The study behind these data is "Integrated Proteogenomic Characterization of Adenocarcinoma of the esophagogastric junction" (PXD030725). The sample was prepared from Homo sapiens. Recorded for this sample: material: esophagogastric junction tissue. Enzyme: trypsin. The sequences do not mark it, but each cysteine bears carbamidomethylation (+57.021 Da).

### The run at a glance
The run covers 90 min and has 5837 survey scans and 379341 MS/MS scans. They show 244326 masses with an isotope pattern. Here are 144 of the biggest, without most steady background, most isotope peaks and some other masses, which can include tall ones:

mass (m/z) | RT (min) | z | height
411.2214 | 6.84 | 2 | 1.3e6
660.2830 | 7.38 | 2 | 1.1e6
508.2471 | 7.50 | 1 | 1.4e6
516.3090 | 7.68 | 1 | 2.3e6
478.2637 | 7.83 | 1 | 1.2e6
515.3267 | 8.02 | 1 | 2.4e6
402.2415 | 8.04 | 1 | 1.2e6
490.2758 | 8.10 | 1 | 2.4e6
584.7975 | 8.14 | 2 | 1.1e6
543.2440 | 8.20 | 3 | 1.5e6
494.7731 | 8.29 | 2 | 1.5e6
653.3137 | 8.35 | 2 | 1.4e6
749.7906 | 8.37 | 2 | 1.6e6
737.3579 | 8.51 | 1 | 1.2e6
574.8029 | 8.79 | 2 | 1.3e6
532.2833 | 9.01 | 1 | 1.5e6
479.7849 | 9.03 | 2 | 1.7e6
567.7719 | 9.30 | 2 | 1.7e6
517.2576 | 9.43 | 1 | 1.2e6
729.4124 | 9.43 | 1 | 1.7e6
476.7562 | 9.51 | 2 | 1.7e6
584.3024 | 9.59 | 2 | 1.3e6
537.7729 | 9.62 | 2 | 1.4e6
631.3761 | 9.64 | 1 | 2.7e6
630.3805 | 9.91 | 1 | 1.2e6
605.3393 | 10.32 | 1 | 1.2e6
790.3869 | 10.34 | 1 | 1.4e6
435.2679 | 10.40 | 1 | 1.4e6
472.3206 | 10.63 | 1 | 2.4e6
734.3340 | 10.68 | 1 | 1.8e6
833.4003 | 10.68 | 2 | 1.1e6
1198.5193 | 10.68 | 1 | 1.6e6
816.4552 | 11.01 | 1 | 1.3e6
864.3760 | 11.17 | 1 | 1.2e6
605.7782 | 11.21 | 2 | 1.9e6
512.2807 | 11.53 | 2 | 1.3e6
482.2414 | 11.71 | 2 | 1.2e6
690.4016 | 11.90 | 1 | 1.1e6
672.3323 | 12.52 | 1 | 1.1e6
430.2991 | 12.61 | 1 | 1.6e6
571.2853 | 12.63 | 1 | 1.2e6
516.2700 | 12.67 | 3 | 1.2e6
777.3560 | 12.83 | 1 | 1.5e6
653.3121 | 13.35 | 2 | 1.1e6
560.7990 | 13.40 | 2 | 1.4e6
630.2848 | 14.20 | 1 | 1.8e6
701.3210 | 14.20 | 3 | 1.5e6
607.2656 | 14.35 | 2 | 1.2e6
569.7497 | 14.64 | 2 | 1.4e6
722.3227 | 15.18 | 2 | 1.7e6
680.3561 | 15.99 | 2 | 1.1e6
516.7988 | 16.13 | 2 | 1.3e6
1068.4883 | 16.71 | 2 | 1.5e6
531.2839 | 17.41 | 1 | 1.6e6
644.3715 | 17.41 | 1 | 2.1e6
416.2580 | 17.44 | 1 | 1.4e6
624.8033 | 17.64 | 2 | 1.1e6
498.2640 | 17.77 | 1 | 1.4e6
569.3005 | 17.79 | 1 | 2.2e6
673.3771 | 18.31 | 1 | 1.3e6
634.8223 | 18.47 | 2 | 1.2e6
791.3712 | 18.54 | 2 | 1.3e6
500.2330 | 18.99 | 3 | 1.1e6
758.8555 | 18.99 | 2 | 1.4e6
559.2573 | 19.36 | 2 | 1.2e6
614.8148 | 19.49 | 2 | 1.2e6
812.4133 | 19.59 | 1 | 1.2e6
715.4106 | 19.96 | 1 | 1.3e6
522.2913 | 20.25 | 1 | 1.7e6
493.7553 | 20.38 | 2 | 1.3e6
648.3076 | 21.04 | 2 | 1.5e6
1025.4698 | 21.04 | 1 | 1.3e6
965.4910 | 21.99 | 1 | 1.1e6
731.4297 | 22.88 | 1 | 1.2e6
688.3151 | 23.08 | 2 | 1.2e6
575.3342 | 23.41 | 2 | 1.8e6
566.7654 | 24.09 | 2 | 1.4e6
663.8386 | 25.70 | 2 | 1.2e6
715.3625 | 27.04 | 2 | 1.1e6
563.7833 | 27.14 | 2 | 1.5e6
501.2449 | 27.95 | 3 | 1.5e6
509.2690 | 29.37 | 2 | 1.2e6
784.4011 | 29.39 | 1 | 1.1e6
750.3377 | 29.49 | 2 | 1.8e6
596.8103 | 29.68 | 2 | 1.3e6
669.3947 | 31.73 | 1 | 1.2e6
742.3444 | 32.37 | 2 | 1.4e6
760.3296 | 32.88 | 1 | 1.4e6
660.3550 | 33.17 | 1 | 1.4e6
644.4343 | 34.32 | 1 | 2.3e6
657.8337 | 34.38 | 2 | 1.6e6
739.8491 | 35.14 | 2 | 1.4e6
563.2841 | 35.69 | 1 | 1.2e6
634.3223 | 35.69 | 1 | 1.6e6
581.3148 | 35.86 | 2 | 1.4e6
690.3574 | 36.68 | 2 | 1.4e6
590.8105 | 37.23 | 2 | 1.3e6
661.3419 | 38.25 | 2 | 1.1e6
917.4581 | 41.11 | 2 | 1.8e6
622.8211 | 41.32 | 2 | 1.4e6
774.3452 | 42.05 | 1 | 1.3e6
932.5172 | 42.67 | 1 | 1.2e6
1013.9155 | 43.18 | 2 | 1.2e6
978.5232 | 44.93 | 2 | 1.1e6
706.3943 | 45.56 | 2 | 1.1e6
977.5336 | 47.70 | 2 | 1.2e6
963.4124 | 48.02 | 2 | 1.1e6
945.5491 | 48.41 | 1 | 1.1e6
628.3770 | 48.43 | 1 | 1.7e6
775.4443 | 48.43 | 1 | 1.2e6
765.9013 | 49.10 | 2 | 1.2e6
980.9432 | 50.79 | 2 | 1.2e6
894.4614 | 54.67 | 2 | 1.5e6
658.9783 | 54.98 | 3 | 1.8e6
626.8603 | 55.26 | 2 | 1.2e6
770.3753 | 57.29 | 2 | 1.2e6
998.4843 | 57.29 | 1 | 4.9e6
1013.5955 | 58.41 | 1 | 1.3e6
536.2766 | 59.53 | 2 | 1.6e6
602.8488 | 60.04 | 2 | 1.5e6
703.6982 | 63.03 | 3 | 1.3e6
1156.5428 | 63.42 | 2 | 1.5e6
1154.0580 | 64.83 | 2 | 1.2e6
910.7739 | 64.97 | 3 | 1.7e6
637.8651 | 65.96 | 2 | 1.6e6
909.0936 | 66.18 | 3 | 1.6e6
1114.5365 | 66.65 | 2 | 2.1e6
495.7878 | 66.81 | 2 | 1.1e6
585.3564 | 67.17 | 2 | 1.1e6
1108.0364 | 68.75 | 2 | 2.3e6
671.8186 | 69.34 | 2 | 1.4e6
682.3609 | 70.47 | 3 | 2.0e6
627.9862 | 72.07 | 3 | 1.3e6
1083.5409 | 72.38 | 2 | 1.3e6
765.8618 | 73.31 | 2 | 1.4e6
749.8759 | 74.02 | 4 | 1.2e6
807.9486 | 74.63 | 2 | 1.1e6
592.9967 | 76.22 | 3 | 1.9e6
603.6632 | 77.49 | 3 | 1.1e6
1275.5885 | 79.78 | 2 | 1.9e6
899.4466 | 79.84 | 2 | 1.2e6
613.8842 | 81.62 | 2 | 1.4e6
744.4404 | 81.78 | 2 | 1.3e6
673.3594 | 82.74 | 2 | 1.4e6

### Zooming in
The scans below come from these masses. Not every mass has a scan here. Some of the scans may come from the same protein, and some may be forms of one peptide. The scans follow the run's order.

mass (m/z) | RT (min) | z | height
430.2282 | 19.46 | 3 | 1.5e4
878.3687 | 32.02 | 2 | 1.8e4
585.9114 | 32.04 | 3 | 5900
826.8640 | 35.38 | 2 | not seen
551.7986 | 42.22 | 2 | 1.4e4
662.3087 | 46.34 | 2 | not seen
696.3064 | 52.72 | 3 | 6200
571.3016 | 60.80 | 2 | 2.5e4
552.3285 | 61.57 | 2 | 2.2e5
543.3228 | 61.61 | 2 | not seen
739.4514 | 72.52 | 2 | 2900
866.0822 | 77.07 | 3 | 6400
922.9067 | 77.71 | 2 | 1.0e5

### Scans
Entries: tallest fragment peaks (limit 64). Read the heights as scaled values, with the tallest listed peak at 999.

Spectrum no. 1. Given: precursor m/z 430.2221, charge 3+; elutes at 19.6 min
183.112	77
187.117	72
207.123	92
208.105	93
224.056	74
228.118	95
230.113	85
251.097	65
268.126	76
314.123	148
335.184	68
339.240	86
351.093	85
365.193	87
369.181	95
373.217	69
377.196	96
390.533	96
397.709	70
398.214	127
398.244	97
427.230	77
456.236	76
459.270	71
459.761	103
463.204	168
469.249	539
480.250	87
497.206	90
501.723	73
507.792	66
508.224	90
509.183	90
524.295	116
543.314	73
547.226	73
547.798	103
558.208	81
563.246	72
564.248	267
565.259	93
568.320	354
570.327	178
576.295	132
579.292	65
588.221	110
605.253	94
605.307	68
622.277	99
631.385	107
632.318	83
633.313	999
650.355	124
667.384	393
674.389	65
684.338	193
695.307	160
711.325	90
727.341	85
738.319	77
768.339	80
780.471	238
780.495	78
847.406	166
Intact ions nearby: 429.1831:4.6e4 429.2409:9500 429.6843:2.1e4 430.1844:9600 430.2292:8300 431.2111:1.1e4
Top candidate: NCPHIVVGT(-18.01)PGR
Estimated confidence: likely, 80%
Lower-ranked matches: another sequence or form - long shot, 20%
Protein: Spliceosome RNA helicase DDX39B (DDX39B, Q13838), if the peptide is right
Fragment matches:
- y9^2, 459.27
- y5, 469.25
- y10^2, 507.79
- b4, 509.18
- y6, 568.32
- y11-NH3^2, 579.29
- b5-NH3, 605.25
- b5, 622.28
- y7-NH3, 650.36
- y7, 667.38
- y8, 780.47

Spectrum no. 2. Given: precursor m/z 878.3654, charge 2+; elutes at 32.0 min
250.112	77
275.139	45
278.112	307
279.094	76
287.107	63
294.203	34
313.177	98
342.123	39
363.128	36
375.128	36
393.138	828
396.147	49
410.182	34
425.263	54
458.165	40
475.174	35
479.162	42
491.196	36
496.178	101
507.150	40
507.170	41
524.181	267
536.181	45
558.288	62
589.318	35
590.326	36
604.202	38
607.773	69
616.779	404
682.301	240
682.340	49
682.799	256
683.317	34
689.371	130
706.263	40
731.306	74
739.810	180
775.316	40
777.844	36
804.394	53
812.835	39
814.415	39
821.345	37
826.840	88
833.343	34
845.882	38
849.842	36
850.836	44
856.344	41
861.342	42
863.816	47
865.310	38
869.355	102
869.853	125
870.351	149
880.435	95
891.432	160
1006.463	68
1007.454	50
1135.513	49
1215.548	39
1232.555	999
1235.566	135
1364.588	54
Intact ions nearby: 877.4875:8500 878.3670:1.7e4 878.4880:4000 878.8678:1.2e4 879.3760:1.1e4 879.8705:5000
Top candidate: NYDMPEDSDTYLHR
Estimated confidence: near certain, 99%
Protein: Spliceosome RNA helicase DDX39B (DDX39B, Q13838) (or a close relative)
Fragment matches:
- b2, 278.11
- b3-H2O, 375.13
- b3, 393.14
- y3, 425.26
- b4-NH3, 507.15
- b4, 524.18
- b5-NH3, 604.20
- y10-H2O^2, 607.77
- y10^2, 616.78
- y11^2, 682.30
- y11^2+i, 682.80
- y5, 689.37
- y12-NH3^2, 731.31
- y12^2, 739.81
- y6, 804.39
- y13-NH3^2, 812.84
- y13^2, 821.35
- b7, 865.31
- prec-H2O^2, 869.36
- prec-NH3^2, 869.85
- prec-NH3^2+i, 870.35
- y7, 891.43
- y8, 1006.46
- y9, 1135.51
- y10-NH3, 1215.55
- y10, 1232.56

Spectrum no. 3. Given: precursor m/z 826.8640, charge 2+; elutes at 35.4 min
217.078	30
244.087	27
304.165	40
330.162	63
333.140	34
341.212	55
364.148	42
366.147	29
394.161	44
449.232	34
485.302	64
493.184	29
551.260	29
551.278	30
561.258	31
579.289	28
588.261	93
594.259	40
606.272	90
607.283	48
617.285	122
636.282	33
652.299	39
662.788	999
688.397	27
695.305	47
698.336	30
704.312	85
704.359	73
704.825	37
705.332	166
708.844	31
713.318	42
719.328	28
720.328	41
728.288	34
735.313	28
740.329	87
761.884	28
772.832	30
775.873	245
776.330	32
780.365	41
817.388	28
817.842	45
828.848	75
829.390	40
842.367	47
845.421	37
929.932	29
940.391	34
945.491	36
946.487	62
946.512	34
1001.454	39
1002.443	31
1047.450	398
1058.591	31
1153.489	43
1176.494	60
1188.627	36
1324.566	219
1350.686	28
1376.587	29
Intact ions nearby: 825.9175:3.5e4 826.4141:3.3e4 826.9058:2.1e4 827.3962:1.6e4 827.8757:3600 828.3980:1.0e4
Top candidate: SSAPYFSAECPDPPK
Estimated confidence: very likely, 90%
Protein: TBC domain-containing protein kinase-like protein (TBCK, Q8TEA7)
Fragment matches:
- y3, 341.21
- y6-H2O, 695.31
- y12^2, 704.31
- y6, 713.32
- b7, 740.33
- prec-H2O^2, 817.84
- y7, 842.37
- b9, 940.39

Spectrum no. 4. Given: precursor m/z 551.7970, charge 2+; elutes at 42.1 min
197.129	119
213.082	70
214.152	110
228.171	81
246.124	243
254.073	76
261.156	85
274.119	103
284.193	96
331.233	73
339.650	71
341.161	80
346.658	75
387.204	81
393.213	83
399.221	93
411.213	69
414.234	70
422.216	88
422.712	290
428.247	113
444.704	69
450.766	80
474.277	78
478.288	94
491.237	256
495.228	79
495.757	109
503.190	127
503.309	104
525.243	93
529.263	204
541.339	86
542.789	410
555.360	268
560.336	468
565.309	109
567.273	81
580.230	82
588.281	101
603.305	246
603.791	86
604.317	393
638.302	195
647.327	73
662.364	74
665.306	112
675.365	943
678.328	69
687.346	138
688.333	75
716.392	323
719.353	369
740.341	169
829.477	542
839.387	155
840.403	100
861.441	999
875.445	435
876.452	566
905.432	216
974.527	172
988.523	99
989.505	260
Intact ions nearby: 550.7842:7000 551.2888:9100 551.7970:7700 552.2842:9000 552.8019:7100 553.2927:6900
Top candidate: ICILDGGINK
Estimated confidence: near certain, 99%
Protein: TBC domain-containing protein kinase-like protein (TBCK, Q8TEA7)
Fragment matches:
- a2, 246.12
- y2, 261.16
- b2, 274.12
- b3, 387.20
- y4-NH3, 414.23
- prec-H2O^2, 542.79
- y6, 603.31
- y7, 716.39
- y8, 829.48
- y9, 989.51

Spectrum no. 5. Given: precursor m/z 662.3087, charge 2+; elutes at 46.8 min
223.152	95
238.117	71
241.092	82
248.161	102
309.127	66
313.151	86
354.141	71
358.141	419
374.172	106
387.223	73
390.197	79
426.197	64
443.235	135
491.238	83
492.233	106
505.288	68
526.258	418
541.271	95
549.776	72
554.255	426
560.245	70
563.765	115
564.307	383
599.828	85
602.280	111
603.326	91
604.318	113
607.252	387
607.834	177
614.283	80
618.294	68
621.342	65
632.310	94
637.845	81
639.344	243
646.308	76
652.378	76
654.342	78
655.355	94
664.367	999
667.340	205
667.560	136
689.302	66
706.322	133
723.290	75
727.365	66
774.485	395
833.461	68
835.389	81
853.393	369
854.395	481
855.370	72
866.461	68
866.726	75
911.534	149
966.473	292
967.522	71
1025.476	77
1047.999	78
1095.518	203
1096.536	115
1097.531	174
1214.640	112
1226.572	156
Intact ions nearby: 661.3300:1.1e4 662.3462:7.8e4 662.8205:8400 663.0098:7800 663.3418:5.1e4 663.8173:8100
Top candidate: PMEIFVDDETK
Estimated confidence: near certain, 99%
Protein: Spliceosome RNA helicase DDX39B (DDX39B, Q13838)
Fragment matches:
- y2, 248.16
- b3, 358.14
- MEI internal, 374.17
- y4, 492.23
- y5, 607.25
- b5, 618.29
- y6-NH3, 689.30
- y6, 706.32
- y7-H2O, 835.39
- y7, 853.39
- y8, 966.47
- y9, 1095.52
- y10, 1226.57

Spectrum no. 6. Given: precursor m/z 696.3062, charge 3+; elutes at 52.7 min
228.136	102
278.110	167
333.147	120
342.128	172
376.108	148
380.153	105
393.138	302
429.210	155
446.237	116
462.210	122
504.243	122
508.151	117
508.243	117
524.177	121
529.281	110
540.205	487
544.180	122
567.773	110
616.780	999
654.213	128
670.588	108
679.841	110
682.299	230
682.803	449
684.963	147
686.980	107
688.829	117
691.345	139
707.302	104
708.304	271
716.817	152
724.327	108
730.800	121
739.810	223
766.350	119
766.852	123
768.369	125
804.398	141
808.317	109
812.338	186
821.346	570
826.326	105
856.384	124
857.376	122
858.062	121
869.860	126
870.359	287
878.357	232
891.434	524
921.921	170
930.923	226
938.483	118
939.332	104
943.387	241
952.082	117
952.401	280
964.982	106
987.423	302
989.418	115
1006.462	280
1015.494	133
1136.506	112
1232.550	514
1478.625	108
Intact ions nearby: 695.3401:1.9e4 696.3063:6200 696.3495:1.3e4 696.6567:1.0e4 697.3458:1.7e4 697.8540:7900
Against scan 2, this peptide measures about 331.18 Da heavier. Recurring here: that scan's y6, y7, y8, y10, y10^2, y11^2, y12^2 and y13^2. Shifted by that mass: scan 2's b3 to 724.33 (b6 here).
Top candidate: IAFNYDMPEDSDTYLHR
Estimated confidence: near certain, 99%
Protein: Spliceosome RNA helicase DDX39B (DDX39B, Q13838)
Fragment matches:
- PED internal, 342.13
- NYD internal, 393.14
- b4-NH3, 429.21
- b4, 446.24
- NYDM internal, 524.18
- FNYD internal, 540.21
- y10^2, 616.78
- y11^2, 682.30
- b6-NH3, 707.30
- b6, 724.33
- y12-H2O^2, 730.80
- y12^2, 739.81
- y6, 804.40
- y13-H2O^2, 812.34
- y13^2, 821.35
- y14-NH3^2, 869.86
- y14^2, 878.36
- y7, 891.43
- y15-NH3^2, 943.39
- y16^2, 987.42
- y8-NH3, 989.42
- y8, 1006.46
- y10, 1232.55
- y12, 1478.63

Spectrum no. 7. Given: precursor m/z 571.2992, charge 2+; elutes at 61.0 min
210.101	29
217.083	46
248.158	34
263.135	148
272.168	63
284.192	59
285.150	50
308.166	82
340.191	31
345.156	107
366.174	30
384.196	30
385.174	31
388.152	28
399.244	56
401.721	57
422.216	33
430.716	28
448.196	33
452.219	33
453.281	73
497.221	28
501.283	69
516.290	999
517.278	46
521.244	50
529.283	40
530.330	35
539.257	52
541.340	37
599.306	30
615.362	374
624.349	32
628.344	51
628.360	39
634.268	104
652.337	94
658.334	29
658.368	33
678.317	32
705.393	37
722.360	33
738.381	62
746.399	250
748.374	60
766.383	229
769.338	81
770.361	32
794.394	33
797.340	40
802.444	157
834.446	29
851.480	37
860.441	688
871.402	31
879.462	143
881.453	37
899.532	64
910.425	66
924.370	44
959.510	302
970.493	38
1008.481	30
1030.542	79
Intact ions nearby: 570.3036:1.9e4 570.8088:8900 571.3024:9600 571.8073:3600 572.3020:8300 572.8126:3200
Top candidate: GHISGSINIPF
Estimated confidence: near certain, 99%
Protein: TBC domain-containing protein kinase-like protein (TBCK, Q8TEA7)
Fragment matches:
- y2, 263.14
- b3, 308.17
- b5, 452.22
- b6-H2O, 521.24
- b6, 539.26
- b7, 652.34
- a8, 738.38
- b8-H2O, 748.37
- b8, 766.38
- y8, 834.45
- b9, 879.46
- b10-NH3, 959.51

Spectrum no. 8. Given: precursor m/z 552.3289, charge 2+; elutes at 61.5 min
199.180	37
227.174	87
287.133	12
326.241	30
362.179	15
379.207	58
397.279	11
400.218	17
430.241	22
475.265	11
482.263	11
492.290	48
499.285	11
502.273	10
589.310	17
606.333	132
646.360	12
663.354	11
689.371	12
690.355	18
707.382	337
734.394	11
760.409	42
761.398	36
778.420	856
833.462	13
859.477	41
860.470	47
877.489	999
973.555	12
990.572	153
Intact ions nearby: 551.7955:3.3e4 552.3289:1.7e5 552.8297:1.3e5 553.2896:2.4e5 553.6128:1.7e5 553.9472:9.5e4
Top candidate: ILVATNLFGR
Estimated confidence: near certain, 99%
Protein: Spliceosome RNA helicase DDX39B (DDX39B, Q13838) (or a close relative)
Fragment matches:
- a2, 199.18
- b2, 227.17
- ATN internal, 287.13
- b3, 326.24
- y3-NH3, 362.18
- y3, 379.21
- b4, 397.28
- ATNL internal, 400.22
- y8-H2O^2, 430.24
- y4-NH3, 475.27
- y4, 492.29
- y5-NH3, 589.31
- y5, 606.33
- y6-H2O, 689.37
- y6-NH3, 690.36
- y6, 707.38
- y7-H2O, 760.41
- y7-NH3, 761.40
- y7, 778.42
- y8-H2O, 859.48
- y8-NH3, 860.47
- y8, 877.49
- y9-NH3, 973.56
- y9, 990.57

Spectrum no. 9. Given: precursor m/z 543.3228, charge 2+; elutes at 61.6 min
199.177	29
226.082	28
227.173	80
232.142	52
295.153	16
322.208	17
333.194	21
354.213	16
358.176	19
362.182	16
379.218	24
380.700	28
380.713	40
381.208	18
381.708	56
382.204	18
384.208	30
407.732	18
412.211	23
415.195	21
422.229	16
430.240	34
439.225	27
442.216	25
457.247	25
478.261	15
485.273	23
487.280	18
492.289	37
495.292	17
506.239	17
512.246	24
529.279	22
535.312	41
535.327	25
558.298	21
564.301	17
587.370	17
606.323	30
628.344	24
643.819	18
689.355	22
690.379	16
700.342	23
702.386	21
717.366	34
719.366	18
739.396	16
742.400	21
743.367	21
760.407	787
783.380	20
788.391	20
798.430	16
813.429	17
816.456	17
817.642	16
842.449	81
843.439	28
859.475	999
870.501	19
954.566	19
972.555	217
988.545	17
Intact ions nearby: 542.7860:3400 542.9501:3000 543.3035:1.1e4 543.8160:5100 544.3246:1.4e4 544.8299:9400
Relative to scan 8, the neutral mass is about 18.01 Da lighter. Shared peaks include that scan's b2, y4 and y5. Shifted by that mass: scan 8's y7 to 760.41, y8 to 859.48, y9 to 972.56.
Top candidate: ILVAT(-18.01)NLFGR
Estimated confidence: very likely, 85%
Lower-ranked matches: another sequence or form - long shot, 15%
Protein: Spliceosome RNA helicase DDX39B (DDX39B, Q13838) (or a close relative)
Fragment matches:
- a2, 199.18
- b2, 227.17
- y2, 232.14
- y5-NH3^2, 295.15
- y3-NH3, 362.18
- y7^2, 380.71
- AT(-18.01)NL internal, 382.20
- y8^2, 430.24
- y9-NH3^2, 478.26
- y4, 492.29
- y5, 606.32
- y7-H2O, 742.40
- y7-NH3, 743.37
- y7, 760.41
- y8-NH3, 842.45
- y8, 859.48
- y9, 972.56

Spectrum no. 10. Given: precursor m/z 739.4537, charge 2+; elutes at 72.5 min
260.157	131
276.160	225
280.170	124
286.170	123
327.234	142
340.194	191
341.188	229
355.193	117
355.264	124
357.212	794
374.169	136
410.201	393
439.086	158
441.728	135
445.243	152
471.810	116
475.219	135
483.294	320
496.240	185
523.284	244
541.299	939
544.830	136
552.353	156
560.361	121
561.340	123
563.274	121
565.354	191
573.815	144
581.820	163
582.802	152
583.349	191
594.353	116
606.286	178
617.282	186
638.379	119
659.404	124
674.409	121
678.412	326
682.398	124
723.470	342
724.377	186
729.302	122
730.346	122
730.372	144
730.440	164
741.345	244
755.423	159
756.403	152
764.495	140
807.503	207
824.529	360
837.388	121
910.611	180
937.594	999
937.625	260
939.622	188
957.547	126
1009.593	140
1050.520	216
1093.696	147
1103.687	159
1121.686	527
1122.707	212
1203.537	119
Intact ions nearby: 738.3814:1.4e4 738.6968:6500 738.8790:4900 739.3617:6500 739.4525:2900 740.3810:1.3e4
Top candidate: IKPTGLLTIPSPQI
Estimated confidence: very likely, 90%
Protein: TBC domain-containing protein kinase-like protein (TBCK, Q8TEA7)
Fragment matches:
- y2, 260.16
- y3, 357.21
- PSPQ internal, 410.20
- y5-H2O, 523.28
- y5, 541.30
- b11-H2O^2, 552.35
- b11^2, 561.34
- y13-NH3^2, 674.41
- b7, 723.47
- prec-H2O^2, 730.44
- y7, 755.42
- b8-NH3, 807.50
- b8, 824.53
- b9, 937.59
- b11-H2O, 1103.69
- b11, 1121.69

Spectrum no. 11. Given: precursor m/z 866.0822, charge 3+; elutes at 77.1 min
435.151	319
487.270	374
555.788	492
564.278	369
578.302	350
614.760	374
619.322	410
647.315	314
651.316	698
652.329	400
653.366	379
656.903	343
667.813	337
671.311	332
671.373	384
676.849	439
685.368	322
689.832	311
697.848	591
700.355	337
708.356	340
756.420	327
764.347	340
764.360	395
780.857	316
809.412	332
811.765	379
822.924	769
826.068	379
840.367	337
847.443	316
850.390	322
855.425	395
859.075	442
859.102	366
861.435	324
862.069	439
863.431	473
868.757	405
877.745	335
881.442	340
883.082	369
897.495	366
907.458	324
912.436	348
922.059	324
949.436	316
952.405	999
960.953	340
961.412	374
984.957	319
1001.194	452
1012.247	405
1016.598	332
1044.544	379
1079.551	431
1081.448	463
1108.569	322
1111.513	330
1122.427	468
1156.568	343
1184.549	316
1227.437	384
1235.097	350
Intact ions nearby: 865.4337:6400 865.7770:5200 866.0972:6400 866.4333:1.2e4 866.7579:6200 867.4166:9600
Top candidate: SKPPICTLPNFLFEDGESFGQGR
Estimated confidence: very likely, 90%
Protein: TBC domain-containing protein kinase-like protein (TBCK, Q8TEA7)
Fragment matches:
- y5, 564.28
- y11^2, 614.76
- b11-H2O^2, 619.32
- y6, 651.32
- y12^2, 671.31
- b14^2, 822.92
- y15^2, 850.39
- b8, 897.50
- y9, 952.41
- y10, 1081.45
- b10, 1108.57

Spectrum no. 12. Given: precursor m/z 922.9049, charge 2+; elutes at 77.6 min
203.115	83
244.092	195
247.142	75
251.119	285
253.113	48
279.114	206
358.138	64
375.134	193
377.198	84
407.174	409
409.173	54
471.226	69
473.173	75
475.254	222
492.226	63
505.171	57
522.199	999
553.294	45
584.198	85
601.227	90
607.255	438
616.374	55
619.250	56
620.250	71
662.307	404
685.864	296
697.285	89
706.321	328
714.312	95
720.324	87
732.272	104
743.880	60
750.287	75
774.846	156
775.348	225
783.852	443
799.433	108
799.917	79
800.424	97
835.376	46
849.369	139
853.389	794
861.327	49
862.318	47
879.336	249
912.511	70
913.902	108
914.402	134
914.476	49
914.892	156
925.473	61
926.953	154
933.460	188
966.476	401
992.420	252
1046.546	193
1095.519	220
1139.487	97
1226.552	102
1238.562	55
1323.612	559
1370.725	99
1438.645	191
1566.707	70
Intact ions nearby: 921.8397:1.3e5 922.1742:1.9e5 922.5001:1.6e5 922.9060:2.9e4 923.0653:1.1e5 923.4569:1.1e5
Compared with scan 5, this peptide measures about 521.19 Da heavier. Shared peaks include that scan's y4, y5, y6, y7, y8, y9 and y10. Moved by the same mass: that scan's b3 to 879.34 (b7 here), b5 to 1139.49 (b9 here).
Top candidate: FMQDPMEIFVDDETK
Estimated confidence: near certain, 99%
Protein: Spliceosome RNA helicase DDX39B (DDX39B, Q13838)
Fragment matches:
- QD internal, 244.09
- a2, 251.12
- b2, 279.11
- MQD internal, 375.13
- y3, 377.20
- b3, 407.17
- PMEI internal, 471.23
- y4, 492.23
- b4-NH3, 505.17
- b4, 522.20
- y5, 607.26
- b5, 619.25
- y11^2, 662.31
- y6, 706.32
- b6-H2O, 732.27
- b6, 750.29
- y13-H2O^2, 774.85
- y13-NH3^2, 775.35
- y13^2, 783.85
- y7-H2O, 835.38
- y14^2, 849.37
- y7, 853.39
- b7-H2O, 861.33
- b7-NH3, 862.32
- b7, 879.34
- prec-H2O^2, 913.90
- prec-NH3^2, 914.40
- y8, 966.48
- b8, 992.42
- y9, 1095.52
- b9, 1139.49
- y10, 1226.55
- b10, 1238.56
- y11, 1323.61
- y12, 1438.65
- y13, 1566.71
Likely interfering peptide: VFLDPNILSDDGTVALR (2+), giving b2 247.14, b4 475.25, y6 616.37, b7 799.43, b8 912.51, y9 933.46, y10 1046.55, y13 1370.73

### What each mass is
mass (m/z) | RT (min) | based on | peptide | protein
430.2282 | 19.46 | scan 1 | NCPHIVVGT(-18.01)PGR (uncertain) | DDX39B, if the peptide is right
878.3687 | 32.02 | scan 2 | NYDMPEDSDTYLHR | DDX39B (or a close relative)
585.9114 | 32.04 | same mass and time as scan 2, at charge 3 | NYDMPEDSDTYLHR | DDX39B (or a close relative)
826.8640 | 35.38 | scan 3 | SSAPYFSAECPDPPK | TBCK
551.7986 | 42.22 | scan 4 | ICILDGGINK | TBCK
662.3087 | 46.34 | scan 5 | PMEIFVDDETK | DDX39B
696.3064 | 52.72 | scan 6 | IAFNYDMPEDSDTYLHR | DDX39B
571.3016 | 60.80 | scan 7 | GHISGSINIPF | TBCK
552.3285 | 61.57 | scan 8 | ILVATNLFGR | DDX39B (or a close relative)
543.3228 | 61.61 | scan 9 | ILVAT(-18.01)NLFGR | DDX39B (or a close relative)
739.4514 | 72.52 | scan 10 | IKPTGLLTIPSPQI | TBCK
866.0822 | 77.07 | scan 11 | SKPPICTLPNFLFEDGESFGQGR | TBCK
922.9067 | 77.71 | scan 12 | FMQDPMEIFVDDETK | DDX39B

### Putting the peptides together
- Scans 2, 5, 6, 8, 9 and 12: 5 peptides of Spliceosome RNA helicase DDX39B (DDX39B, Q13838). These scans cover residues 242-256, 340-349 and 358-374 of its 428 residues. 2 of the peptides could also come from a close relative. Scan 1 may belong here too.
- Scans 3, 4, 7, 10 and 11: 5 peptides of TBC domain-containing protein kinase-like protein (TBCK, Q8TEA7). These scans cover residues 348-370, 728-742, 808-818 and 870-893 of its 893 residues.